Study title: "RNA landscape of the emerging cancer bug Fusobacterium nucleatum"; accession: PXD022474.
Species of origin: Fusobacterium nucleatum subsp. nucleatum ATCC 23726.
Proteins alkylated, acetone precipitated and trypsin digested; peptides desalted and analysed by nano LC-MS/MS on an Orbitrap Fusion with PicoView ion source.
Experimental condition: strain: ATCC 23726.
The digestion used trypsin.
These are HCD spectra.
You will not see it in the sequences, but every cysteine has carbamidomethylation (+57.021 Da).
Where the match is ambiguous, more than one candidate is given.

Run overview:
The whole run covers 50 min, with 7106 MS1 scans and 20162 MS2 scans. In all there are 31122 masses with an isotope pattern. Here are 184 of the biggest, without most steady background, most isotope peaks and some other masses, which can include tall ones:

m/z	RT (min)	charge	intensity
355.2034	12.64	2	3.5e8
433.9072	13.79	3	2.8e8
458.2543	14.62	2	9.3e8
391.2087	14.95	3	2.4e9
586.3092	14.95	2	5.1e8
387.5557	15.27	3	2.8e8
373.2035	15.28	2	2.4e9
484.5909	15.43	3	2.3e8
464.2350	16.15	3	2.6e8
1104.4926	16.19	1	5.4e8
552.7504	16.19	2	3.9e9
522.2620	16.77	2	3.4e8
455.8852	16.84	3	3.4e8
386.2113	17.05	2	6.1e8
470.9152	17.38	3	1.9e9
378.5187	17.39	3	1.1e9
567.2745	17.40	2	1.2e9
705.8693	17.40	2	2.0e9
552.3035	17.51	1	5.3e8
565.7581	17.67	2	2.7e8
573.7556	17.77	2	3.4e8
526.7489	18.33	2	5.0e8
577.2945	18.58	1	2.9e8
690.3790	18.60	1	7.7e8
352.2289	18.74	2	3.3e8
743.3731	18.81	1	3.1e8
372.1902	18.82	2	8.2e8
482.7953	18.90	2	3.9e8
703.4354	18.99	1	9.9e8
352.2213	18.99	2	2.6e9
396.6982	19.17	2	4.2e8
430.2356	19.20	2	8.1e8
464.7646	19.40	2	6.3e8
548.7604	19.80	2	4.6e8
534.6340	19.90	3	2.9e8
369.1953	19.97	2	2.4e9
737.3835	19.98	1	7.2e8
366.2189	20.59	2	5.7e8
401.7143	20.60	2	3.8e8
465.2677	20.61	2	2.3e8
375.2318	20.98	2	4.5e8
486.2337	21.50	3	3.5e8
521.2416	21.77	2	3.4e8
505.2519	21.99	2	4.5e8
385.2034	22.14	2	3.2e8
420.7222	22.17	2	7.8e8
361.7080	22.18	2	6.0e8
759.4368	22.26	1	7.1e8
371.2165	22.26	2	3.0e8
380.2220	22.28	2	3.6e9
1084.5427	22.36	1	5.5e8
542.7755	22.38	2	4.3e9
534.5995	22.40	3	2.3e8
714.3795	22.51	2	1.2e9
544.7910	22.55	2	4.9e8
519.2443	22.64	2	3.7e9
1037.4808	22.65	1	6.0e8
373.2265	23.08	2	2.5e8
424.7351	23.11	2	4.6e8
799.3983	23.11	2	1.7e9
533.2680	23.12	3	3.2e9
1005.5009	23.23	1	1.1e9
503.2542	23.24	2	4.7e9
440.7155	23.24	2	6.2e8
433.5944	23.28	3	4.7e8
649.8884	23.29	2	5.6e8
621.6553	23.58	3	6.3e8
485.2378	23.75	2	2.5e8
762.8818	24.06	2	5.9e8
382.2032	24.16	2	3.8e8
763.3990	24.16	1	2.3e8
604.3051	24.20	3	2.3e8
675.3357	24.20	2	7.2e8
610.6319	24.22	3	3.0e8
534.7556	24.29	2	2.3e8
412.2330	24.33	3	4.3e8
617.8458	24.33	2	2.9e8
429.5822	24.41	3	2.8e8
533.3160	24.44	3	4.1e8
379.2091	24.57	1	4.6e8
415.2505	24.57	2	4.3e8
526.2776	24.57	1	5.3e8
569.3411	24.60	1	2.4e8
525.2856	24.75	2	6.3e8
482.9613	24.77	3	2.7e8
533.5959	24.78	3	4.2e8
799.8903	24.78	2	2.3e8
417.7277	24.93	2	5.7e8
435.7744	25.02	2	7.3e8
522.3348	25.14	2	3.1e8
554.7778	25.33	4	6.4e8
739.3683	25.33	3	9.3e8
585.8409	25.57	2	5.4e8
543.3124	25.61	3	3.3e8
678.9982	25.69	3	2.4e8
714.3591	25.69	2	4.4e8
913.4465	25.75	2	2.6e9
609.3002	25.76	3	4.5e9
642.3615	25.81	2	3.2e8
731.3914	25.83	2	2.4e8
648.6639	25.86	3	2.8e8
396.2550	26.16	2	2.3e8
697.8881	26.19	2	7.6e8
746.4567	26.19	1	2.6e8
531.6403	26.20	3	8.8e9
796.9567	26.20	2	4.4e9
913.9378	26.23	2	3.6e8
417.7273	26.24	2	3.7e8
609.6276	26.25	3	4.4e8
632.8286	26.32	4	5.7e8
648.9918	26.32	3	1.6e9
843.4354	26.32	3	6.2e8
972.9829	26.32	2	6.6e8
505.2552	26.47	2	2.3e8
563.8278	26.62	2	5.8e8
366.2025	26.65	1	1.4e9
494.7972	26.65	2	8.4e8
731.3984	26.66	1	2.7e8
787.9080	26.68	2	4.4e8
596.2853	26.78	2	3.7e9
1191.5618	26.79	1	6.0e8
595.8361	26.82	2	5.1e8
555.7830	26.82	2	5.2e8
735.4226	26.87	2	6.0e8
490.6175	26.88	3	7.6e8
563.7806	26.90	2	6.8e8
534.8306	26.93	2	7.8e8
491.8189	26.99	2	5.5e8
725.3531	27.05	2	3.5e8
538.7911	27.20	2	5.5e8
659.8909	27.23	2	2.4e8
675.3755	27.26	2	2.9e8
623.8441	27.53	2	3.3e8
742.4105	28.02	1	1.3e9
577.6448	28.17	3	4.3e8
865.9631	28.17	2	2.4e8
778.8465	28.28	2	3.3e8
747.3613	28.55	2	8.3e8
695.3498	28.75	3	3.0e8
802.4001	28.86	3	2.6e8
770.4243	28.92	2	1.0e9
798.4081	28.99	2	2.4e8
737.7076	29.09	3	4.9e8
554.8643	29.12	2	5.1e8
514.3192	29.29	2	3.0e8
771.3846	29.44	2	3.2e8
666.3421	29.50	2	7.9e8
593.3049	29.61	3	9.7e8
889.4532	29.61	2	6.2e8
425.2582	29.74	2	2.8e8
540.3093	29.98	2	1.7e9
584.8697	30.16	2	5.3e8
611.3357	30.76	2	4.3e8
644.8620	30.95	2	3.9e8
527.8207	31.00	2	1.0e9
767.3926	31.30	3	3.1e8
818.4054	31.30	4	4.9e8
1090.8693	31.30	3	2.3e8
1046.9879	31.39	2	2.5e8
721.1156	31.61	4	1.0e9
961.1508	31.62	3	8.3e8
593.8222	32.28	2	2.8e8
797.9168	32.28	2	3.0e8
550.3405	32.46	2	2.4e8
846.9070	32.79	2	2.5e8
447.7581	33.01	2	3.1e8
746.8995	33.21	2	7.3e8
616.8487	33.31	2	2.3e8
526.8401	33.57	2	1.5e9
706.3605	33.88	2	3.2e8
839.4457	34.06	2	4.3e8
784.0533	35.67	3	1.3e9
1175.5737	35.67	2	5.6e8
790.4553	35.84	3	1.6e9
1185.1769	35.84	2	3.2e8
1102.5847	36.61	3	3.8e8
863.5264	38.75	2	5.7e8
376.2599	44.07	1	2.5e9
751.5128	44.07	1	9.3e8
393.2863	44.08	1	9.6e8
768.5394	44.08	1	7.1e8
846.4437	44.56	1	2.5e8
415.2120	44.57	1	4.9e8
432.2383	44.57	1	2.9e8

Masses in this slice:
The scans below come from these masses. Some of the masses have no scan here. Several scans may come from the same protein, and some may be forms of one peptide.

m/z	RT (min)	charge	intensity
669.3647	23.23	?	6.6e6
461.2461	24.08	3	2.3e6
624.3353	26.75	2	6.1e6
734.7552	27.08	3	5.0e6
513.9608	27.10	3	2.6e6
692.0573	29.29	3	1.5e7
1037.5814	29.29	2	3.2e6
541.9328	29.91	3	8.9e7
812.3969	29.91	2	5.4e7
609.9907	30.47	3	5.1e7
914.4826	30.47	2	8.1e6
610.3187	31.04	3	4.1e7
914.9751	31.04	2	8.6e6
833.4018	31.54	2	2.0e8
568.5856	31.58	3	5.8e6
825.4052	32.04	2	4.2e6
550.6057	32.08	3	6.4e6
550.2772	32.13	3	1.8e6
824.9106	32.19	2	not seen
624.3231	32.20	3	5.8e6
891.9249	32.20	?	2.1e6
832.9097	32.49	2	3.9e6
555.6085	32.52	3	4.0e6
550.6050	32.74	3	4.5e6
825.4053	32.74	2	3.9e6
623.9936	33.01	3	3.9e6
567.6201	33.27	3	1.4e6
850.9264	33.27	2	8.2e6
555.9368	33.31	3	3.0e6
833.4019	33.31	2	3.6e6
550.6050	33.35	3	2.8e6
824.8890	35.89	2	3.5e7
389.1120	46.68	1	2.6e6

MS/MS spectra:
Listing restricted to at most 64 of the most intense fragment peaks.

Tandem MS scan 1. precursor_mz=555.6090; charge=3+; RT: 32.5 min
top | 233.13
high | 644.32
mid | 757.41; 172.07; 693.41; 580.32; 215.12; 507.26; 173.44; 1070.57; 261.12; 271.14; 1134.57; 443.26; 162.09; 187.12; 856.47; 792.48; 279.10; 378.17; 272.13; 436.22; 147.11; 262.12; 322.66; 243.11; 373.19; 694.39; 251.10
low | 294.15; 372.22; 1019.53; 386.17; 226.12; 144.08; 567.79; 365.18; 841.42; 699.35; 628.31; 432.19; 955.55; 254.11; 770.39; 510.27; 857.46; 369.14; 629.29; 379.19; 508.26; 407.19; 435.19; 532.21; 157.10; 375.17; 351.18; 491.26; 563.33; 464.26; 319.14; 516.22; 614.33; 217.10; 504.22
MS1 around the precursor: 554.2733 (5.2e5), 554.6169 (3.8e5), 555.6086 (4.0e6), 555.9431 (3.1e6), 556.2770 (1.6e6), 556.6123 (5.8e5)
Call: [+42.0106]-AFNGVDYVIHAAAM[+15.9949]K
Assignment confidence: 85%
Alternatives: anything else, probability 15%
Protein: UDP-N-acetylglucosamine 4,6-dehydratase (pseB, D5RFG3)
Fragment annotation: 144.08 int. NG-CO, 147.11 y1, 157.10 int. GV, 172.07 int. NG, 233.13 a2, 243.11 b2-H2O, 251.10 int. DY-CO, 261.12 b2, 262.12 int. FN, 271.14 int. NGV, 272.13 int. GVD, 279.10 int. DY, 294.15 y2, 319.14 int. FNG, 322.66 y6++, 365.18 y3, 375.17 b3, 378.17 int. VDY, 386.17 int. NGVD, 432.19 b4, 435.19 int. GVDY, 436.22 y4, 443.26 y5-CH4SO, 507.26 y5, 510.27 y9++, 567.79 y10++, 580.32 y6-CH4SO, 644.32 y6, 693.41 y7-CH4SO, 757.41 y7, 792.48 y8-CH4SO, 856.47 y8, 1019.53 y9, 1070.57 y10-CH4SO, 1134.57 y10

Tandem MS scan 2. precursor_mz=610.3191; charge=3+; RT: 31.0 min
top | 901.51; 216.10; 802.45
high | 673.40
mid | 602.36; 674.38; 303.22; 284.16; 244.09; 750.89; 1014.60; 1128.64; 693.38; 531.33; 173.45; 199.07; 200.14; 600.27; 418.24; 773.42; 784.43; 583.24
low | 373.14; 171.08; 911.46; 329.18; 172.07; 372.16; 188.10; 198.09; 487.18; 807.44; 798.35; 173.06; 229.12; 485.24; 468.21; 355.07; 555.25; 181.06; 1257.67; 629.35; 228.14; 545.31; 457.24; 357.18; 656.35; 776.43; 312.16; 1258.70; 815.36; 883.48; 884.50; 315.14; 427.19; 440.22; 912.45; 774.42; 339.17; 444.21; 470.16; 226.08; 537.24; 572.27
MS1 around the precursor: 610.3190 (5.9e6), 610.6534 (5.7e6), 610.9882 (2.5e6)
Call: TNIN[+0.9840]GAENIVEAAIDRK
Assignment confidence: 99%
Protein: UDP-N-acetylglucosamine 4,6-dehydratase (pseB, D5RFG3)
Fragment annotation: 173.06 int. N[+0.9840]G, 188.10 a2, 198.09 b2-H2O, 199.07 b2-NH3, 200.14 int. NI-CO, 216.10 b2, 226.08 int. EN-H2O, 228.14 int. NI, 229.12 int. IN[+0.9840], 244.09 int. EN, 303.22 y2, 312.16 b3-NH3, 329.18 b3, 339.17 int. ENI-H2O, 357.18 int. ENI, 372.16 int. GAEN, 373.14 int. N[+0.9840]GAE, 418.24 y3, 427.19 b4-NH3, 444.21 b4, 531.33 y4, 555.25 b6-NH3, 572.27 b6, 602.36 y5, 629.35 y11++, 656.35 y12-NH3++, 673.40 y6, 693.38 y13++, 750.89 y14++, 784.43 y7-H2O, 802.45 y7, 807.44 y15++, 815.36 b8, 901.51 y8, 1014.60 y9, 1128.64 y10

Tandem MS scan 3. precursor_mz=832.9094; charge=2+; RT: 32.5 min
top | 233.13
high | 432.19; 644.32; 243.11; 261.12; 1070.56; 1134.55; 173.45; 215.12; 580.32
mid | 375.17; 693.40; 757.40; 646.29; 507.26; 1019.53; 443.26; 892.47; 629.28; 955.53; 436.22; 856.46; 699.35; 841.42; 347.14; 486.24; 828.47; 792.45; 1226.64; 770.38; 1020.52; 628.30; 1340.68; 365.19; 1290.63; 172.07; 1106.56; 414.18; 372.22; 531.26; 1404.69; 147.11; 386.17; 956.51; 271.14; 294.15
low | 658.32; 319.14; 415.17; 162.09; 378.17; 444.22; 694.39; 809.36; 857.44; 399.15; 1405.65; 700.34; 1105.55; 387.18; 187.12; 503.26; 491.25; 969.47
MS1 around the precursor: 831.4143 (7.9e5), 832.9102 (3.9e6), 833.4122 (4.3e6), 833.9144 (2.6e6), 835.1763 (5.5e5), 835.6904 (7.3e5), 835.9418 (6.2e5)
The same neutral mass as scan 1, in a different charge state and at about the same time. Shared peaks include scan 1's y3, y4, y5, y6, y7, y8, y9 and y10.
Call: [+42.0106]-AFNGVDYVIHAAAM[+15.9949]K
Assignment confidence: 85%
Alternatives: anything else, probability 15%
Protein: UDP-N-acetylglucosamine 4,6-dehydratase (pseB, D5RFG3)
Fragment annotation: 147.11 y1, 172.07 int. NG, 233.13 a2, 243.11 b2-H2O, 261.12 b2, 271.14 int. NGV, 294.15 y2, 319.14 int. FNG, 365.19 y3, 372.22 y4-CH4SO, 375.17 b3, 378.17 int. VDY, 386.17 int. NGVD, 414.18 b4-H2O, 432.19 b4, 436.22 y4, 443.26 y5-CH4SO, 491.25 int. DYVI, 503.26 a5, 507.26 y5, 531.26 b5, 580.32 y6-CH4SO, 644.32 y6, 646.29 b6, 693.40 y7-CH4SO, 757.40 y7, 809.36 b7, 856.46 y8, 955.53 y9-CH4SO, 1019.53 y9, 1134.55 y10, 1290.63 y12, 1404.69 y13

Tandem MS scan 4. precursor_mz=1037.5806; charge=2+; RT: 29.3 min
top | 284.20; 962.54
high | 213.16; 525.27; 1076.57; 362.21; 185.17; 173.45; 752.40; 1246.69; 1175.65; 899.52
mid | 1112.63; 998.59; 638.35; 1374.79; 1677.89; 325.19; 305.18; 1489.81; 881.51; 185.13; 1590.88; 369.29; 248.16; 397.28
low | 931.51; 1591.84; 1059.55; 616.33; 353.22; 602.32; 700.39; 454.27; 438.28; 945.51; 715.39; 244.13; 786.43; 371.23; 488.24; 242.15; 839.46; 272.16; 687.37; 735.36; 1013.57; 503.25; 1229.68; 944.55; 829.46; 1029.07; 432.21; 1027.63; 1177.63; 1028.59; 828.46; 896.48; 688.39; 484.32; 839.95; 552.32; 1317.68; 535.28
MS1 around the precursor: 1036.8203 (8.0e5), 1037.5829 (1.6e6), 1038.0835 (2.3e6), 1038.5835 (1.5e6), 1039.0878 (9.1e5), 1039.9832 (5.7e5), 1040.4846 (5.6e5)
Call: VIALSTDKAVNPINLYGGTK
Assignment confidence: 99%
Protein: UDP-N-acetylglucosamine 4,6-dehydratase (pseB, D5RFG3)
Fragment annotation: 185.13 int. IA, 185.17 a2, 213.16 b2, 244.13 int. DK, 248.16 y2, 284.20 b3, 305.18 y3, 325.19 int. NPI, 362.21 y4, 369.29 a4, 397.28 b4, 432.21 int. STDK, 484.32 b5, 525.27 y5, 638.35 y6, 700.39 b7, 735.36 y7-NH3, 752.40 y7, 881.51 b9-H2O, 899.52 b9, 931.51 y18++, 945.51 y9-NH3, 962.54 y9, 998.59 b10, 1029.07 precursor-NH3++, 1059.55 y10-NH3, 1076.57 y10, 1112.63 b11, 1175.65 y11, 1246.69 y12, 1374.79 y13, 1489.81 y14, 1677.89 y16

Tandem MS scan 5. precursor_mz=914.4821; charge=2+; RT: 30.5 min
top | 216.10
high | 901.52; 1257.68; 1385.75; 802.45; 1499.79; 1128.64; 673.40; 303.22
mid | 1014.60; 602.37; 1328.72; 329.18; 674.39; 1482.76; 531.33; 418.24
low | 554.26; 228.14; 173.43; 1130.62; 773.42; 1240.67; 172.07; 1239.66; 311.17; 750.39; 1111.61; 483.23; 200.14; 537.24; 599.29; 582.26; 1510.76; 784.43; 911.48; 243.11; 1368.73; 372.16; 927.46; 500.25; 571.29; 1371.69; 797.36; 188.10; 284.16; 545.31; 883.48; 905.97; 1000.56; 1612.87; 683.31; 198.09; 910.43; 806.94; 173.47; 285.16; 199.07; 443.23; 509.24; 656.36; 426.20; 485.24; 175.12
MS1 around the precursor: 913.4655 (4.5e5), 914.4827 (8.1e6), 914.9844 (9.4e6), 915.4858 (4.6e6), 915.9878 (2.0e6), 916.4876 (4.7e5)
Compared with scan 2, the neutral mass is about 0.99 Da lighter. The peaks in common include that scan's y3, y4, y5, y6, y7, y8, y9 and y10. Shifted by that mass, divided by the ion's charge: scan 2's b4 to 443.23, b6 to 571.29, y14++ to 750.39, y15++ to 806.94.
Call: TNINGAENIVEAAIDRK
Assignment confidence: 99%
Protein: UDP-N-acetylglucosamine 4,6-dehydratase (pseB, D5RFG3)
Fragment annotation: 172.07 int. NG, 188.10 a2, 198.09 b2-H2O, 199.07 b2-NH3, 200.14 int. NI-CO, 216.10 b2, 228.14 int. NI, 243.11 int. NGA, 285.16 int. ING, 303.22 y2, 311.17 b3-H2O, 329.18 b3, 372.16 int. NGAE, 418.24 y3, 426.20 b4-NH3, 443.23 b4, 483.23 b5-NH3, 500.25 b5, 531.33 y4, 554.26 b6-NH3, 571.29 b6, 602.37 y5, 656.36 y12-NH3++, 673.40 y6, 683.31 b7-NH3, 750.39 y14++, 784.43 y7-H2O, 802.45 y7, 806.94 y15++, 901.52 y8, 905.97 precursor-NH3++, 910.43 b9-NH3, 927.46 b9, 1014.60 y9, 1111.61 y10-NH3, 1128.64 y10, 1240.67 y11-NH3, 1257.68 y11, 1328.72 y12, 1385.75 y13, 1482.76 y14-NH3, 1499.79 y14, 1612.87 y15

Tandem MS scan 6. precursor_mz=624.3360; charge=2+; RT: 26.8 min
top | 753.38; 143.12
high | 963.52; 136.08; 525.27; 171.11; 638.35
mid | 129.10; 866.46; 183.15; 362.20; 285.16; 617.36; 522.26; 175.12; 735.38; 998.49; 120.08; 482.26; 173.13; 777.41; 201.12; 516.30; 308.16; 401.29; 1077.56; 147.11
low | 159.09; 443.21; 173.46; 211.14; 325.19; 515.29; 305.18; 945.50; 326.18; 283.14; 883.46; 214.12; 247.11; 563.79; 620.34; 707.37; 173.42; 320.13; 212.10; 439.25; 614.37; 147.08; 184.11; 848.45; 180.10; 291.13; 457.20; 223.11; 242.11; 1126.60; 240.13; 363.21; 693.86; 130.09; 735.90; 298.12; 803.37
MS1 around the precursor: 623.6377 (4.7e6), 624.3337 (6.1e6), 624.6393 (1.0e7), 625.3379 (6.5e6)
Relative to scan 4, the neutral mass is about 826.49 Da lighter. Shared peaks include scan 4's y3, y4, y5 and y6.
Call: AVNPIN[+0.9840]LYGGTK
Assignment confidence: 99%
Protein: UDP-N-acetylglucosamine 4,6-dehydratase (pseB, D5RFG3)
Fragment annotation: 129.10 y1-H2O, 130.09 y1-NH3, 136.08 imm Y, 143.12 a2, 147.11 y1, 171.11 b2, 183.15 int. PI-CO, 184.11 int. NP-CO, 211.14 int. PI, 212.10 int. NP, 214.12 int. VN, 285.16 b3, 305.18 y3, 325.19 int. NPI, 362.20 y4, 482.26 y9++, 525.27 y5, 620.34 y6-H2O, 638.35 y6, 735.38 y7-H2O, 753.38 y7, 848.45 y8-H2O, 866.46 y8, 945.50 y9-H2O, 963.52 y9, 1077.56 y10

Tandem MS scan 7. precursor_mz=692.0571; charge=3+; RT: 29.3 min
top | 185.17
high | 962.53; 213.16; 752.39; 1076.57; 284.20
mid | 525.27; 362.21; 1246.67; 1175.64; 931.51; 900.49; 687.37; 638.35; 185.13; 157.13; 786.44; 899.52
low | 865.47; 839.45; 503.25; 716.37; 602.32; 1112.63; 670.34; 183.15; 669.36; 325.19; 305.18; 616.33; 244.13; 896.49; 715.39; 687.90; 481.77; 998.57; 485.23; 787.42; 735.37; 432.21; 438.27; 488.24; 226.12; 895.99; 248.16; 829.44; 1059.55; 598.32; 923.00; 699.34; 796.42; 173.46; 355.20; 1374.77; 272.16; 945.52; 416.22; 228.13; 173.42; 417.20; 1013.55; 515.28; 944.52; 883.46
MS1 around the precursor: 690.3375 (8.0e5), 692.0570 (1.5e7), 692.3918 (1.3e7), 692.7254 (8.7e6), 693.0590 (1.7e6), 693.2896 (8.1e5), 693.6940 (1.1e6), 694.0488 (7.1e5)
Same neutral mass as scan 4, in a different charge state and at about the same time. Shared peaks include that scan's y6, y7, y9, y10, y11, y12, y13 and y18++.
Call: VIALSTDKAVNPINLYGGTK
Assignment confidence: 99%
Protein: UDP-N-acetylglucosamine 4,6-dehydratase (pseB, D5RFG3)
Fragment annotation: 157.13 int. IA-CO, 185.13 int. IA, 185.17 a2, 213.16 b2, 228.13 int. IN, 244.13 int. DK, 248.16 y2, 272.16 int. ALS, 284.20 b3, 305.18 y3, 325.19 int. NPI, 362.21 y4, 416.22 int. TDKA, 432.21 int. STDK, 438.27 int. PINL, 481.77 y9++, 525.27 y5, 638.35 y6, 687.90 y13++, 735.37 y7-NH3, 752.39 y7, 787.42 y15-NH3++, 839.45 y16++, 865.47 y8, 895.99 y17++, 896.49 y17++ 13C, 899.52 b9, 923.00 y18-NH3++, 931.51 y18++, 944.52 y9-H2O, 945.52 y9-NH3, 962.53 y9, 1059.55 y10-NH3, 1076.57 y10, 1112.63 b11, 1175.64 y11, 1246.67 y12, 1374.77 y13

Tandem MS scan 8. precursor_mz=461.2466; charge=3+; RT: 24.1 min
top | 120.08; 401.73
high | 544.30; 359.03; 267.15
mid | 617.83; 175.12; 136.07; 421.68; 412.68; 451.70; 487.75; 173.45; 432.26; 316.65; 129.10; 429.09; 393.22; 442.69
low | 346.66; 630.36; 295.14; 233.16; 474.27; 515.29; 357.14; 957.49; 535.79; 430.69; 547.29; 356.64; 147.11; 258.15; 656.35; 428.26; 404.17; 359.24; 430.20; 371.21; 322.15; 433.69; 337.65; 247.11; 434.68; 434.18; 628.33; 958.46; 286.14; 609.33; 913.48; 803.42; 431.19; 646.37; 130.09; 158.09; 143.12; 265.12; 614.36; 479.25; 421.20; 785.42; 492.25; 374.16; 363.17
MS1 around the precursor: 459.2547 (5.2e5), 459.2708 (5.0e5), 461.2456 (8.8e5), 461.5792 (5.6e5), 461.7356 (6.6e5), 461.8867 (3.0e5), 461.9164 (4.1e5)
Call: FFIGDVRDKER
Assignment confidence: 99%
Protein: UDP-N-acetylglucosamine 4,6-dehydratase (pseB, D5RFG3)
Fragment annotation: 120.08 imm F, 158.09 y1-NH3, 175.12 y1, 267.15 a2, 286.14 int. IGD, 295.14 b2, 393.22 y6-NH3++, 401.73 y6++, 432.26 y3, 479.25 y8-NH3++, 487.75 y8++, 535.79 y9-NH3++, 544.30 y9++, 547.29 y4, 609.33 y10-NH3++, 617.83 y10++, 785.42 y6-NH3, 957.49 y8-NH3

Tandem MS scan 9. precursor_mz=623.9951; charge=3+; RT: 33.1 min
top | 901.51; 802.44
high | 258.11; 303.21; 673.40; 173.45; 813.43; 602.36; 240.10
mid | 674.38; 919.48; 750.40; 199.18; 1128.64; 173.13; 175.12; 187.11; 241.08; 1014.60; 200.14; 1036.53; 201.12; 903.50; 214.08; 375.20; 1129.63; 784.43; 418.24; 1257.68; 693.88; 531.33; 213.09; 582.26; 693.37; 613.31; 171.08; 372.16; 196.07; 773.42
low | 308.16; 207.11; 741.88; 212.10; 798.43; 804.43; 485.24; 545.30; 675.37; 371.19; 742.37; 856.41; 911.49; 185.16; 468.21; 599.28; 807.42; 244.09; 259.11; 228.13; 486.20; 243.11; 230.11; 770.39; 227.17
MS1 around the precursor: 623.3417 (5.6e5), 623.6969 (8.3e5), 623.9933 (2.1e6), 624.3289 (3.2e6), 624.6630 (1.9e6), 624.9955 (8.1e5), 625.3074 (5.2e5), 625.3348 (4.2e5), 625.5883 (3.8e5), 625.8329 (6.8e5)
Relative to scan 5, this peptide measures about 42.01 Da heavier. Shared peaks include scan 5's y5, y6, y7, y8, y9, y10, y11 and y14++. Shifted by that mass: that scan's b2 to 258.11, b3 to 371.19, b4 to 485.24.
Call: [+42.0106]-TNINGAENIVEAAIDRK
Assignment confidence: 85%
Alternatives: anything else, probability 15%
Protein: UDP-N-acetylglucosamine 4,6-dehydratase (pseB, D5RFG3)
Fragment annotation: 200.14 int. NI-CO, 228.13 int. NI, 230.11 a2, 240.10 b2-H2O, 241.08 b2-NH3, 243.11 int. NGA, 244.09 int. EN, 258.11 b2, 303.21 y2, 371.19 b3, 418.24 y3, 468.21 b4-NH3, 485.24 b4, 531.33 y4, 602.36 y5, 673.40 y6, 693.37 y13++, 741.88 y14-NH3++, 750.40 y14++, 784.43 y7-H2O, 798.43 y15-NH3++, 802.44 y7, 901.51 y8, 1014.60 y9, 1128.64 y10, 1257.68 y11

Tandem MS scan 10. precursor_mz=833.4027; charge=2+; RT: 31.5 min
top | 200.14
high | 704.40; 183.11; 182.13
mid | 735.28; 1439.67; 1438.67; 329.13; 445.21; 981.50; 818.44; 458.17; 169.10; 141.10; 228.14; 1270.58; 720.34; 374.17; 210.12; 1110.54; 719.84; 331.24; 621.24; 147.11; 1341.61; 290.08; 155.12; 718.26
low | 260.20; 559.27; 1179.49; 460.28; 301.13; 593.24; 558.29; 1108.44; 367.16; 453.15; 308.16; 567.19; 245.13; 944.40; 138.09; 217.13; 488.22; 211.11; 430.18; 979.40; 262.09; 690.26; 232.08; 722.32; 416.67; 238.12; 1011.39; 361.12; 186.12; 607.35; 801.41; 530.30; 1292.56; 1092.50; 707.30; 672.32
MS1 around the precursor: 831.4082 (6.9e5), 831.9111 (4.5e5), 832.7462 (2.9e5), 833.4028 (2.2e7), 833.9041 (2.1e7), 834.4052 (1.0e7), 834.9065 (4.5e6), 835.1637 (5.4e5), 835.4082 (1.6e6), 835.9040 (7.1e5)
Call: QVPACEYNPFEAIK
Assignment confidence: 99%
Protein: UDP-N-acetylglucosamine 4,6-dehydratase (pseB, D5RFG3)
Fragment annotation: 141.10 int. PA-CO, 147.11 y1, 169.10 int. PA, 200.14 a2, 210.12 b2-H2O, 211.11 b2-NH3, 217.13 int. PF-CO, 228.14 b2, 232.08 int. AC, 245.13 int. PF, 260.20 y2, 262.09 int. CE-CO, 290.08 int. CE, 308.16 b3-NH3, 329.13 int. PAC, 331.24 y3, 361.12 int. ACE, 374.17 int. PFE, 445.21 int. PFEA, 453.15 int. CEY, 458.17 int. PACE, 460.28 y4, 488.22 int. NPFE, 558.29 int. PFEAI, 567.19 int. CEYN, 607.35 y5, 621.24 int. PACEY, 704.40 y6, 719.84 y12++, 720.34 y12++ 13C, 735.28 int. PACEYN, 801.41 y7-NH3, 818.44 y7, 944.40 b8-H2O, 981.50 y8, 1110.54 y9, 1270.58 y10, 1341.61 y11, 1438.67 y12, 1439.67 y12 13C

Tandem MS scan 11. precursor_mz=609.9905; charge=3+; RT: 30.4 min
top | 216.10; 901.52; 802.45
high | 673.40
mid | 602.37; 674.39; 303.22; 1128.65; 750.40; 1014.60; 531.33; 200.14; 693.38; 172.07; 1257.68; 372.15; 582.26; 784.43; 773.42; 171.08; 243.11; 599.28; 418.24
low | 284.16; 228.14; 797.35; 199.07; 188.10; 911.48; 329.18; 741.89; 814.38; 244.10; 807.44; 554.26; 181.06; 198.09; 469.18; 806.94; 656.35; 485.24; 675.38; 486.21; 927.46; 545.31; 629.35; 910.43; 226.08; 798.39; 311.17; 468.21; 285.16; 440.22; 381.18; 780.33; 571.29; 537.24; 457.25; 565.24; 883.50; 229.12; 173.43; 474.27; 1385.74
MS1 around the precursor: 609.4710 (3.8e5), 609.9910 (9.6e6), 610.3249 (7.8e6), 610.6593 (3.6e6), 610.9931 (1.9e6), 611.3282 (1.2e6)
The same neutral mass as scan 5, at another charge and at about the same time. Recurring here: that scan's y7, y8, y9, y10, y11, y13, y14++ and y15++.
Call: TNINGAENIVEAAIDRK
Assignment confidence: 99%
Protein: UDP-N-acetylglucosamine 4,6-dehydratase (pseB, D5RFG3)
Fragment annotation: 172.07 int. NG, 188.10 a2, 198.09 b2-H2O, 199.07 b2-NH3, 200.14 int. NI-CO, 216.10 b2, 226.08 int. EN-H2O, 228.14 int. NI, 229.12 int. VE, 243.11 int. NGA, 244.10 int. EN, 285.16 int. ING, 303.22 y2, 311.17 b3-H2O, 329.18 b3, 372.15 int. NGAE, 418.24 y3, 531.33 y4, 554.26 b6-NH3, 571.29 b6, 602.37 y5, 629.35 y11++, 656.35 y12-NH3++, 673.40 y6, 693.38 y13++, 741.89 y14-NH3++, 750.40 y14++, 784.43 y7-H2O, 797.35 b8-NH3, 802.45 y7, 806.94 y15++, 807.44 y15++ 13C, 814.38 b8, 883.50 y8-H2O, 901.52 y8, 910.43 b9-NH3, 927.46 b9, 1014.60 y9, 1128.65 y10, 1257.68 y11, 1385.74 y13

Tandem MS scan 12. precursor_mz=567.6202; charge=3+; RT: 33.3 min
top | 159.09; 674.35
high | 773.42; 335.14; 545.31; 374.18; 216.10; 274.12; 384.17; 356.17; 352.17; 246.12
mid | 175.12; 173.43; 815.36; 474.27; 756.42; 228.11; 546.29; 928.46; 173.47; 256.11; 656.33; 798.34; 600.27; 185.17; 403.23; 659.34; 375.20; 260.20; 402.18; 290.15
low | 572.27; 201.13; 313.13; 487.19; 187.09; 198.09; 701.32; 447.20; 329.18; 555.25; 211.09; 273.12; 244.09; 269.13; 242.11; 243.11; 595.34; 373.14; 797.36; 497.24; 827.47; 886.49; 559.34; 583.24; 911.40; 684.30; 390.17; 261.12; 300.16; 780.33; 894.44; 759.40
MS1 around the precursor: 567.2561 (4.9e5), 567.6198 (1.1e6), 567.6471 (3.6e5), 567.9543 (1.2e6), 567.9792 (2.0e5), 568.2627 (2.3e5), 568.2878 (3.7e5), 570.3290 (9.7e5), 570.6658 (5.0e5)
Compared with scan 2, this peptide measures about 128.10 Da lighter. Recurring here: scan 2's b2, b3, b6 and b8. Shifted by that mass: that scan's y2 to 175.12 (y1 here), y3 to 290.15 (y2 here), y4 to 403.23 (y3 here), y5 to 474.27 (y4 here), y6 to 545.31 (y5 here).
Call: TNIN[+0.9840]GAENIVEAAIDR
Assignment confidence: 95%
Protein: UDP-N-acetylglucosamine 4,6-dehydratase (pseB, D5RFG3)
Fragment annotation: 175.12 y1, 198.09 b2-H2O, 216.10 b2, 244.09 int. N[+0.9840]GA, 273.12 y2-NH3, 290.15 y2, 300.16 int. VEA, 329.18 b3, 403.23 y3, 474.27 y4, 545.31 y5, 555.25 b6-NH3, 572.27 b6, 656.33 y6-H2O, 674.35 y6, 701.32 b7, 773.42 y7, 798.34 b8-NH3, 815.36 b8

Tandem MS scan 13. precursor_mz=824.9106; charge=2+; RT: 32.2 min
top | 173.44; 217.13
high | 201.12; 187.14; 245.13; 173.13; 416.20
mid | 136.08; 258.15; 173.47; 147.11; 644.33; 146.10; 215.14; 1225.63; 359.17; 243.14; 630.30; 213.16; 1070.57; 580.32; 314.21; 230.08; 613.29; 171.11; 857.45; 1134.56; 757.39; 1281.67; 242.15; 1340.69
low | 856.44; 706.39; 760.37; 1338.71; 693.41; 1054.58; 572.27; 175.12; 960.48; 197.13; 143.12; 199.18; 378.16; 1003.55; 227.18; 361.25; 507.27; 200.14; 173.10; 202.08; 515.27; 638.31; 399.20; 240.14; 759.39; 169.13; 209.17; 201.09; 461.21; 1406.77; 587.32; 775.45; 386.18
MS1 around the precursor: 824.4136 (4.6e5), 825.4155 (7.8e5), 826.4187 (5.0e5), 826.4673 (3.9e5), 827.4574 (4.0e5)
Against scan 3, this peptide measures about 16.00 Da lighter. Recurring here: scan 3's y1, y5, y6, y7 and y10. Shifted by that mass: scan 3's b2 to 245.13, b3 to 359.17, b4 to 416.20, b5 to 515.27, b6 to 630.30.
Call: [+26.0157]-AFNGVDYVIHAAAM[+15.9949]K
Assignment confidence: 85%
Alternatives: anything else, probability 15%
Protein: UDP-N-acetylglucosamine 4,6-dehydratase (pseB, D5RFG3)
Fragment annotation: 136.08 imm Y, 147.11 y1, 217.13 a2, 245.13 b2, 359.17 b3, 416.20 b4, 507.27 y5, 515.27 b5, 630.30 b6, 644.33 y6, 693.41 y7-CH4SO, 757.39 y7, 1070.57 y10-CH4SO, 1134.56 y10

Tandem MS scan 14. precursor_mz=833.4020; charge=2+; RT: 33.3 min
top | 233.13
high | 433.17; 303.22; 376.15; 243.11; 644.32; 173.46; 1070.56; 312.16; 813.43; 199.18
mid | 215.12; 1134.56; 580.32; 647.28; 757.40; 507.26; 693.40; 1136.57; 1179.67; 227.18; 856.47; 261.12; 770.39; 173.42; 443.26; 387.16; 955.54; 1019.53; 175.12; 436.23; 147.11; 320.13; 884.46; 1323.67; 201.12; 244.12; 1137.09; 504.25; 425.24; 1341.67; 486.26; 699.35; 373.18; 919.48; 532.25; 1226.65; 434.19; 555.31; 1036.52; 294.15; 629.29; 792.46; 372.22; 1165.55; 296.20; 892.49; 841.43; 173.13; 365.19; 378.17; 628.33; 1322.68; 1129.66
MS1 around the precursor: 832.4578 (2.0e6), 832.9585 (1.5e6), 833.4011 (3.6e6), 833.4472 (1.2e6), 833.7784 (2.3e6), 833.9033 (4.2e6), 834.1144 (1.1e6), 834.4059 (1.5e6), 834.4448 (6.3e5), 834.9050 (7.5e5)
Call: [+42.0106]-AFDGVDYVIHAAAM[+15.9949]K
Assignment confidence: 90%
Protein: UDP-N-acetylglucosamine 4,6-dehydratase (pseB, D5RFG3) (or a close relative)
Fragment annotation: 147.11 y1, 233.13 a2, 243.11 b2-H2O, 261.12 b2, 294.15 y2, 320.13 int. FDG, 365.19 y3, 376.15 b3, 378.17 int. VDY, 387.16 int. DGVD, 433.17 b4, 436.23 y4, 443.26 y5-CH4SO, 507.26 y5, 532.25 b5, 580.32 y6-CH4SO, 644.32 y6, 647.28 b6, 693.40 y7-CH4SO, 757.40 y7, 856.47 y8, 955.54 y9-CH4SO, 1019.53 y9, 1070.56 y10-CH4SO, 1134.56 y10

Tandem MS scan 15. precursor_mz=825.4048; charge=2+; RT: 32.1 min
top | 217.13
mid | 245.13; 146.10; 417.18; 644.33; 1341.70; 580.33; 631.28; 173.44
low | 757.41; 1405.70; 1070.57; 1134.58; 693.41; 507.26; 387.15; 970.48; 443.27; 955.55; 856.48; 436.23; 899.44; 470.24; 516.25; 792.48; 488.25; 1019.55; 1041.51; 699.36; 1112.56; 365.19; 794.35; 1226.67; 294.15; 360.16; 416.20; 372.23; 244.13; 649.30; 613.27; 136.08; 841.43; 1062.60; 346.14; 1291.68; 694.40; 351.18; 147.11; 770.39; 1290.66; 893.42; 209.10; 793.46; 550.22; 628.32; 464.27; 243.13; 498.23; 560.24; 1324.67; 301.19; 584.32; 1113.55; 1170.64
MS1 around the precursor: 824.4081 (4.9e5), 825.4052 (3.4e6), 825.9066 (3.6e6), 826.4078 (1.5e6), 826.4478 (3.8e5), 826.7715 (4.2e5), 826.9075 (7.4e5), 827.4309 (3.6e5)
Compared with scan 14, the neutral mass is about 15.99 Da lighter. Recurring here: that scan's y3, y4, y5, y6, y7, y8, y9 and y10. Shifted by that mass: scan 14's b2 to 245.13, b3 to 360.16, b4 to 417.18, b5 to 516.25, b6 to 631.28.
Call: [+26.0157]-AFDGVDYVIHAAAM[+15.9949]K
Assignment confidence: 90%
Protein: UDP-N-acetylglucosamine 4,6-dehydratase (pseB, D5RFG3) (or a close relative)
Fragment annotation: 136.08 imm Y, 147.11 y1, 217.13 a2, 245.13 b2, 294.15 y2, 351.18 int. HAAA, 360.16 b3, 365.19 y3, 372.23 y4-CH4SO, 387.15 int. DGVD, 417.18 b4, 436.23 y4, 443.27 y5-CH4SO, 488.25 a5, 507.26 y5, 516.25 b5, 580.33 y6-CH4SO, 613.27 b6-H2O, 631.28 b6, 644.33 y6, 693.41 y7-CH4SO, 757.41 y7, 792.48 y8-CH4SO, 794.35 b7, 856.48 y8, 893.42 b8, 955.55 y9-CH4SO, 1019.55 y9, 1070.57 y10-CH4SO, 1134.58 y10, 1226.67 y12-CH4SO, 1290.66 y12, 1341.70 y13-CH4SO, 1405.70 y13

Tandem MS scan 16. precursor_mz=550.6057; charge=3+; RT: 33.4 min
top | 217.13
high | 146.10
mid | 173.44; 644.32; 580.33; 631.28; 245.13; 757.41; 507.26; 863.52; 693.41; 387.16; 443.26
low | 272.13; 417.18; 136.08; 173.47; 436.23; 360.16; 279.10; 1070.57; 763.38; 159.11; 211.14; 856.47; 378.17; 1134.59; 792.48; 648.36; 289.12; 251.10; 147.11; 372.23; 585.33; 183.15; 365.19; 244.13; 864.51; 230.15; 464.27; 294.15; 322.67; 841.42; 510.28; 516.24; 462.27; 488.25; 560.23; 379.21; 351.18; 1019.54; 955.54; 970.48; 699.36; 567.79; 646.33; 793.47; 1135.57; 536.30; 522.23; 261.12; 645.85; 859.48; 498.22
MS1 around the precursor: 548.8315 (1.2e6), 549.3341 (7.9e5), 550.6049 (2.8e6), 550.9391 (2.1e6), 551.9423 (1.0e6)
Same neutral mass as scan 15, at another charge. Shared peaks include scan 15's y3, y4, y5, y6, y7, y8, y9 and y10.
Call: [+26.0157]-AFDGVDYVIHAAAM[+15.9949]K
Assignment confidence: 85%
Alternatives: anything else, probability 15%
Protein: UDP-N-acetylglucosamine 4,6-dehydratase (pseB, D5RFG3) (or a close relative)
Fragment annotation: 136.08 imm Y, 147.11 y1, 217.13 a2, 230.15 y2-CH4SO, 245.13 b2, 251.10 int. DY-CO, 272.13 int. DGV, 279.10 int. DY, 294.15 y2, 322.67 y6++, 351.18 int. HAAA, 360.16 b3, 365.19 y3, 372.23 y4-CH4SO, 378.17 int. VDY, 379.21 y7++, 387.16 int. DGVD, 417.18 b4, 436.23 y4, 443.26 y5-CH4SO, 488.25 a5, 507.26 y5, 510.28 y9++, 516.24 b5, 567.79 y10++, 580.33 y6-CH4SO, 631.28 b6, 644.32 y6, 757.41 y7, 792.48 y8-CH4SO, 856.47 y8, 955.54 y9-CH4SO, 1019.54 y9, 1134.59 y10

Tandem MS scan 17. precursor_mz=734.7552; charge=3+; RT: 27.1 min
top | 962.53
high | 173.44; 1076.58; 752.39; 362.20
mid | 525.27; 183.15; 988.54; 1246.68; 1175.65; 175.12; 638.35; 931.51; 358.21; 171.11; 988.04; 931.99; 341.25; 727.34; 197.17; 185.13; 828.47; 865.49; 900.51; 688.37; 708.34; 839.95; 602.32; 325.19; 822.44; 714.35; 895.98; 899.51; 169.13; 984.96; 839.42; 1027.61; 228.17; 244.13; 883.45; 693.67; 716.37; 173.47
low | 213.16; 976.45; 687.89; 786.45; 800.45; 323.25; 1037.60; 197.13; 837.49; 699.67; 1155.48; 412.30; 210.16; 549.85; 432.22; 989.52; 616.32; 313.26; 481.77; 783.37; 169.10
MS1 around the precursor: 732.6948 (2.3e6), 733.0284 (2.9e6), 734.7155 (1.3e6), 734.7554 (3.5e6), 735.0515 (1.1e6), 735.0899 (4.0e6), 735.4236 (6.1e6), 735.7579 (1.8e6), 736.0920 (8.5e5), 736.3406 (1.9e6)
Relative to scan 7, the neutral mass is about 128.09 Da heavier. Recurring here: scan 7's y9, y9++, y10, y11, y12, y13++, y17++ and y18++. Moved by the same mass: that scan's b2 to 341.25 (b3 here), b3 to 412.30 (b4 here), b9 to 1027.61 (b10 here).
Call: KVIALSTDKAVNPINLYGGTK
Assignment confidence: 99%
Protein: UDP-N-acetylglucosamine 4,6-dehydratase (pseB, D5RFG3)
Fragment annotation: 171.11 int. AV, 185.13 int. IA, 210.16 b2-H2O, 213.16 int. VI, 228.17 b2, 313.26 a3, 323.25 b3-H2O, 325.19 int. NPI, 341.25 b3, 362.20 y4, 412.30 b4, 481.77 y9++, 525.27 y5, 638.35 y6, 687.89 y13++, 752.39 y7, 828.47 b8, 865.49 y8, 895.98 y17++, 931.51 y18++, 962.53 y9, 988.04 y19++, 988.54 y19++ 13C, 1027.61 b10, 1037.60 y20++, 1076.58 y10, 1175.65 y11, 1246.68 y12

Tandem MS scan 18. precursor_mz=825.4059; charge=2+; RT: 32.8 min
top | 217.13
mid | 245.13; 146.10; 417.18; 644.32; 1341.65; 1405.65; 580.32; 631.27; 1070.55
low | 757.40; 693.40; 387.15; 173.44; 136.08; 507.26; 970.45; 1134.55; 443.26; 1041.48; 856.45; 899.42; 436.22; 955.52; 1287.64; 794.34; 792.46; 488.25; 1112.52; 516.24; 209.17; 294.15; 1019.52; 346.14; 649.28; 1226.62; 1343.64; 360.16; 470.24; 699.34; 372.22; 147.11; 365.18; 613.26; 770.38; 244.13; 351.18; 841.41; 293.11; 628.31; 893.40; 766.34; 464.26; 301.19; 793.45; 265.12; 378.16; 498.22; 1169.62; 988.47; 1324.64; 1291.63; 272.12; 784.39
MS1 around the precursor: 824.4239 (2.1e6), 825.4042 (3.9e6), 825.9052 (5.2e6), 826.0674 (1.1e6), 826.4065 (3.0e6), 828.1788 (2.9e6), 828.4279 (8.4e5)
The same neutral mass as scan 16, at another charge. The peaks in common include scan 16's b6, y1, y2, y3, y4, y5, y6 and y7.
Call: [+26.0157]-AFDGVDYVIHAAAM[+15.9949]K
Assignment confidence: 90%
Protein: UDP-N-acetylglucosamine 4,6-dehydratase (pseB, D5RFG3) (or a close relative)
Fragment annotation: 136.08 imm Y, 147.11 y1, 217.13 a2, 245.13 b2, 272.12 int. DGV, 294.15 y2, 301.19 y3-CH4SO, 351.18 int. HAAA, 360.16 b3, 365.18 y3, 372.22 y4-CH4SO, 378.16 int. VDY, 387.15 int. DGVD, 417.18 b4, 436.22 y4, 443.26 y5-CH4SO, 488.25 a5, 507.26 y5, 516.24 b5, 580.32 y6-CH4SO, 613.26 b6-H2O, 631.27 b6, 644.32 y6, 693.40 y7-CH4SO, 757.40 y7, 766.34 a7, 794.34 b7, 893.40 b8, 988.47 b9-H2O, 1019.52 y9, 1134.55 y10, 1405.65 y13

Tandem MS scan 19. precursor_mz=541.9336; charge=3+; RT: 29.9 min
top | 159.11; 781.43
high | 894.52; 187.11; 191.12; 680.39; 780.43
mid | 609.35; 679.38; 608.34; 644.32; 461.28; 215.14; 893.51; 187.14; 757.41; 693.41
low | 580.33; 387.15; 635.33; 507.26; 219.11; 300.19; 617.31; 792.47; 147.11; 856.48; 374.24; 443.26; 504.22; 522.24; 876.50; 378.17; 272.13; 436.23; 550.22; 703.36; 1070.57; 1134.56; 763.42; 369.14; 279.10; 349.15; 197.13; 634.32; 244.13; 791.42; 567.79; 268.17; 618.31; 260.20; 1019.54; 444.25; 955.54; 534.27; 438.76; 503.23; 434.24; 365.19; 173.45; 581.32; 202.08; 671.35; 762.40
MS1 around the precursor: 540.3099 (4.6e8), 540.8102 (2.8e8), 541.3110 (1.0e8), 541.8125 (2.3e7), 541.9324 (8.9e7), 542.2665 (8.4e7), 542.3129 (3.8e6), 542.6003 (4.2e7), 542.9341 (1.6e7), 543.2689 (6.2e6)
Against scan 15, the neutral mass is about 26.02 Da lighter. The peaks in common include that scan's y3, y4, y5, y6, y7, y8, y9 and y10. Shifted by that mass: scan 15's b2 to 219.11.
Call: AFDGVDYVIHAAAM[+15.9949]K
Assignment confidence: 99%
Protein: UDP-N-acetylglucosamine 4,6-dehydratase (pseB, D5RFG3) (or a close relative)
Fragment annotation: 147.11 y1, 191.12 a2, 219.11 b2, 365.19 y3, 436.23 y4, 443.26 y5-CH4SO, 507.26 y5, 567.79 y10++, 580.33 y6-CH4SO, 617.31 y11++, 644.32 y6, 671.35 y13-CH4SO++, 693.41 y7-CH4SO, 703.36 y13++, 757.41 y7, 856.48 y8, 955.54 y9-CH4SO, 1019.54 y9, 1070.57 y10-CH4SO, 1134.56 y10

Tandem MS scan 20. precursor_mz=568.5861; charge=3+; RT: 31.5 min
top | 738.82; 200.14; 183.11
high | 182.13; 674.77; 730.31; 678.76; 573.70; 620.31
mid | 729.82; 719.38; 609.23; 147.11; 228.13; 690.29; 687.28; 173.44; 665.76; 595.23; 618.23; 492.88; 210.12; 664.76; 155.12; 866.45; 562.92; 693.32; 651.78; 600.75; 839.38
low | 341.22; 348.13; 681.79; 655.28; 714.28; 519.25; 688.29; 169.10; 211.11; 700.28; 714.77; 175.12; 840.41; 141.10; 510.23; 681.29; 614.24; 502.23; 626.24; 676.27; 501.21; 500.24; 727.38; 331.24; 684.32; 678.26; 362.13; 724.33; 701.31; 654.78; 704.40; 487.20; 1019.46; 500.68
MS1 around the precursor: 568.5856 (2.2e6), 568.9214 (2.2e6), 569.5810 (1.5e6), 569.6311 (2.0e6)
Call: unknown

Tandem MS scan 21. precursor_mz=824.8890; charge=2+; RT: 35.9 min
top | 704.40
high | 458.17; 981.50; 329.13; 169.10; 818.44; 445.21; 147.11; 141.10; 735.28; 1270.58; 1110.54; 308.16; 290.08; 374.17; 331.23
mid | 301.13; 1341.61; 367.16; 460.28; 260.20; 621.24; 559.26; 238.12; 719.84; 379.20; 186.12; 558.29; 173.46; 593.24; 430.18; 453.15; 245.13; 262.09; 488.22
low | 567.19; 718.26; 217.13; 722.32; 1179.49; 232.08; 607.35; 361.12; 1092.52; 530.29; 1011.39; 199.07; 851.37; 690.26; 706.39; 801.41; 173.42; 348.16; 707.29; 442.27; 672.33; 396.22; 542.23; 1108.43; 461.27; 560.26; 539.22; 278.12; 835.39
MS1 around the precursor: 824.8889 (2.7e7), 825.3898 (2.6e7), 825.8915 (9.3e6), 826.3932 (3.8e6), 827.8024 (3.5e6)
Against scan 10, this peptide measures about 17.03 Da lighter. The peaks in common include scan 10's y5, y6, y7, y8, y9, y10, y11 and y12++.
Call: [-17.0265]-QVPACEYNPFEAIK
Assignment confidence: 99%
Protein: UDP-N-acetylglucosamine 4,6-dehydratase (pseB, D5RFG3)
Fragment annotation: 141.10 int. PA-CO, 147.11 y1, 169.10 int. PA, 217.13 int. PF-CO, 232.08 int. AC, 245.13 int. PF, 260.20 y2, 262.09 int. CE-CO, 278.12 int. YN, 290.08 int. CE, 308.16 b3, 329.13 int. PAC, 331.23 y3, 348.16 int. FEA, 361.12 int. ACE, 374.17 int. PFE, 379.20 b4, 442.27 y4-H2O, 445.21 int. PFEA, 453.15 int. CEY, 458.17 int. PACE, 460.28 y4, 488.22 int. NPFE, 539.22 b5, 558.29 int. PFEAI, 567.19 int. CEYN, 607.35 y5, 621.24 int. PACEY, 704.40 y6, 719.84 y12++, 735.28 int. PACEYN, 801.41 y7-NH3, 818.44 y7, 981.50 y8, 1092.52 y9-H2O, 1110.54 y9, 1270.58 y10, 1341.61 y11

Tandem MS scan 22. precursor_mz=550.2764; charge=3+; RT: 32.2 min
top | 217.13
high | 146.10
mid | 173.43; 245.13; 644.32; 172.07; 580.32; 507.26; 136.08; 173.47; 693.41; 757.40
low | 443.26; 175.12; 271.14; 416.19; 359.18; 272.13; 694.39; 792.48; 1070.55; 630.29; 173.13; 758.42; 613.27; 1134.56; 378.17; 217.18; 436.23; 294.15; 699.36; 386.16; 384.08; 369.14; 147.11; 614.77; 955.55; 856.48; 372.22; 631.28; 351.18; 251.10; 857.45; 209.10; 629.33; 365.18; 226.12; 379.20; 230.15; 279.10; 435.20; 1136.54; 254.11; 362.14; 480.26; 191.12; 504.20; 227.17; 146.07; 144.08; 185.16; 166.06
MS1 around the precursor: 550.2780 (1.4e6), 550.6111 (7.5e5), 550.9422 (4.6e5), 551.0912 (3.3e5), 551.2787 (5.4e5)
The same neutral mass as scan 13, in a different charge state and at about the same time. Recurring here: that scan's b3, b4, b6, y1, y5, y6, y7 and y10.
Call: [+26.0157]-AFNGVDYVIHAAAM[+15.9949]K
Assignment confidence: 90%
Protein: UDP-N-acetylglucosamine 4,6-dehydratase (pseB, D5RFG3)
Fragment annotation: 136.08 imm Y, 144.08 int. NG-CO, 147.11 y1, 172.07 int. NG, 217.13 a2, 230.15 y2-CH4SO, 245.13 b2, 251.10 int. DY-CO, 271.14 int. NGV, 279.10 int. DY, 294.15 y2, 351.18 int. HAAA, 359.18 b3, 365.18 y3, 378.17 int. VDY, 379.20 y7++, 386.16 int. NGVD, 416.19 b4, 436.23 y4, 443.26 y5-CH4SO, 507.26 y5, 580.32 y6-CH4SO, 613.27 b6-NH3, 630.29 b6, 644.32 y6, 693.41 y7-CH4SO, 757.40 y7, 856.48 y8, 1134.56 y10

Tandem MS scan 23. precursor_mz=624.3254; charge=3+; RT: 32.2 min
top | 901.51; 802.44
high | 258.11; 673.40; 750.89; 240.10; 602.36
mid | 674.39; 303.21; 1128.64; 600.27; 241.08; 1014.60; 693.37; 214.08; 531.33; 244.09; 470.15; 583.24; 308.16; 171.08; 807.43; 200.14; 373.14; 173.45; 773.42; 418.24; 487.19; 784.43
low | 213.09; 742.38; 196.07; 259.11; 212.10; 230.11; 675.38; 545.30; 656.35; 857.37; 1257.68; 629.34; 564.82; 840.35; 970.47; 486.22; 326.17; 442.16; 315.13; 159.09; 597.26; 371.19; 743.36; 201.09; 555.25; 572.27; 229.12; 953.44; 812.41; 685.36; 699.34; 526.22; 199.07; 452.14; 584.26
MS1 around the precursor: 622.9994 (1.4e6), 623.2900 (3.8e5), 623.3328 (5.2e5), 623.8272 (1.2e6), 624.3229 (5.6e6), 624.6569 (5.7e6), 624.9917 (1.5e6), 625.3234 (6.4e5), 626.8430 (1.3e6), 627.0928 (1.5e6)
Compared with scan 11, the neutral mass is about 43.00 Da heavier. The peaks in common include that scan's y6, y7, y8, y9, y10, y11, y11++ and y13++. Moved by the same mass: scan 11's b2 to 259.11, b8 to 857.37, b9 to 970.47.
Call: [+43.0058]-TNINGAENIVEAAIDRK
Assignment confidence: 70%
Alternatives: anything else, probability 30%
Protein: UDP-N-acetylglucosamine 4,6-dehydratase (pseB, D5RFG3), if the peptide is right
Fragment annotation: 201.09 int. AE, 229.12 int. VE, 240.10 int. GAE-H2O, 244.09 int. EN, 258.11 int. GAE, 259.11 b2, 303.21 y2, 315.13 int. AEN, 371.19 int. VEAA, 418.24 y3, 531.33 y4, 564.82 y10++, 602.36 y5, 629.34 y11++, 656.35 y12-NH3++, 673.40 y6, 693.37 y13++, 784.43 y7-H2O, 802.44 y7, 840.35 b8-NH3, 857.37 b8, 901.51 y8, 953.44 b9-NH3, 970.47 b9, 1014.60 y9, 1128.64 y10, 1257.68 y11

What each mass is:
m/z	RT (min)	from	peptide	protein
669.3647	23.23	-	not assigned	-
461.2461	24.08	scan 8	FFIGDVRDKER	pseB
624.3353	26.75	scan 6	AVNPIN[+0.9840]LYGGTK	pseB
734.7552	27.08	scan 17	KVIALSTDKAVNPINLYGGTK	pseB
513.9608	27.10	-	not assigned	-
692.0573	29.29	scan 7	VIALSTDKAVNPINLYGGTK	pseB
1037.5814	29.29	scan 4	VIALSTDKAVNPINLYGGTK	pseB
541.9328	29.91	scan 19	AFDGVDYVIHAAAM[+15.9949]K	pseB (or a close relative)
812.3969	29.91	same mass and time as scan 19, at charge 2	AFDGVDYVIHAAAM[+15.9949]K	pseB (or a close relative)
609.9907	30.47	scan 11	TNINGAENIVEAAIDRK	pseB
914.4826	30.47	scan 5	TNINGAENIVEAAIDRK	pseB
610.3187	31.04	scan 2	TNIN[+0.9840]GAENIVEAAIDRK	pseB
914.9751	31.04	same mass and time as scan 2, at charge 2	TNIN[+0.9840]GAENIVEAAIDRK	pseB
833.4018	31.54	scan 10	QVPACEYNPFEAIK	pseB
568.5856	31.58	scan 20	not assigned	-
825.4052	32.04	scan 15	[+26.0157]-AFDGVDYVIHAAAM[+15.9949]K	pseB (or a close relative)
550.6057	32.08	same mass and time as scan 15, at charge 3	[+26.0157]-AFDGVDYVIHAAAM[+15.9949]K	pseB (or a close relative)
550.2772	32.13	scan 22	[+26.0157]-AFNGVDYVIHAAAM[+15.9949]K	pseB
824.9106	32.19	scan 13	[+26.0157]-AFNGVDYVIHAAAM[+15.9949]K	pseB
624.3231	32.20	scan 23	[+43.0058]-TNINGAENIVEAAIDRK (uncertain)	pseB, if the peptide is right
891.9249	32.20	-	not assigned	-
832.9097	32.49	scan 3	[+42.0106]-AFNGVDYVIHAAAM[+15.9949]K	pseB
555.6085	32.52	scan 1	[+42.0106]-AFNGVDYVIHAAAM[+15.9949]K	pseB
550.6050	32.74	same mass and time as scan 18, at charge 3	[+26.0157]-AFDGVDYVIHAAAM[+15.9949]K	pseB (or a close relative)
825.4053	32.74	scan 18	[+26.0157]-AFDGVDYVIHAAAM[+15.9949]K	pseB (or a close relative)
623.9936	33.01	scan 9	[+42.0106]-TNINGAENIVEAAIDRK	pseB
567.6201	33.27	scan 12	TNIN[+0.9840]GAENIVEAAIDR	pseB
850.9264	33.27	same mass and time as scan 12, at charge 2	TNIN[+0.9840]GAENIVEAAIDR	pseB
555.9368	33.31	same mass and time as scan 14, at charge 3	[+42.0106]-AFDGVDYVIHAAAM[+15.9949]K	pseB (or a close relative)
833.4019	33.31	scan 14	[+42.0106]-AFDGVDYVIHAAAM[+15.9949]K	pseB (or a close relative)
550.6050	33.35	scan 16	[+26.0157]-AFDGVDYVIHAAAM[+15.9949]K	pseB (or a close relative)
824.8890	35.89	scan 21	[-17.0265]-QVPACEYNPFEAIK	pseB
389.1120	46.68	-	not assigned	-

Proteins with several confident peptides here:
- Scans 1, 2, 3, 4, 5, 6, 7, 8, 9, 10, 11, 12, 13, 14, 15, 16, 17, 18, 19, 21 and 22: 9 peptides of UDP-N-acetylglucosamine 4,6-dehydratase (pseB, D5RFG3). These scans cover residues 64-74, 78-123 and 126-146 of its 336 residues. 1 of the peptides could also come from a close relative. Scan 23 may belong here too.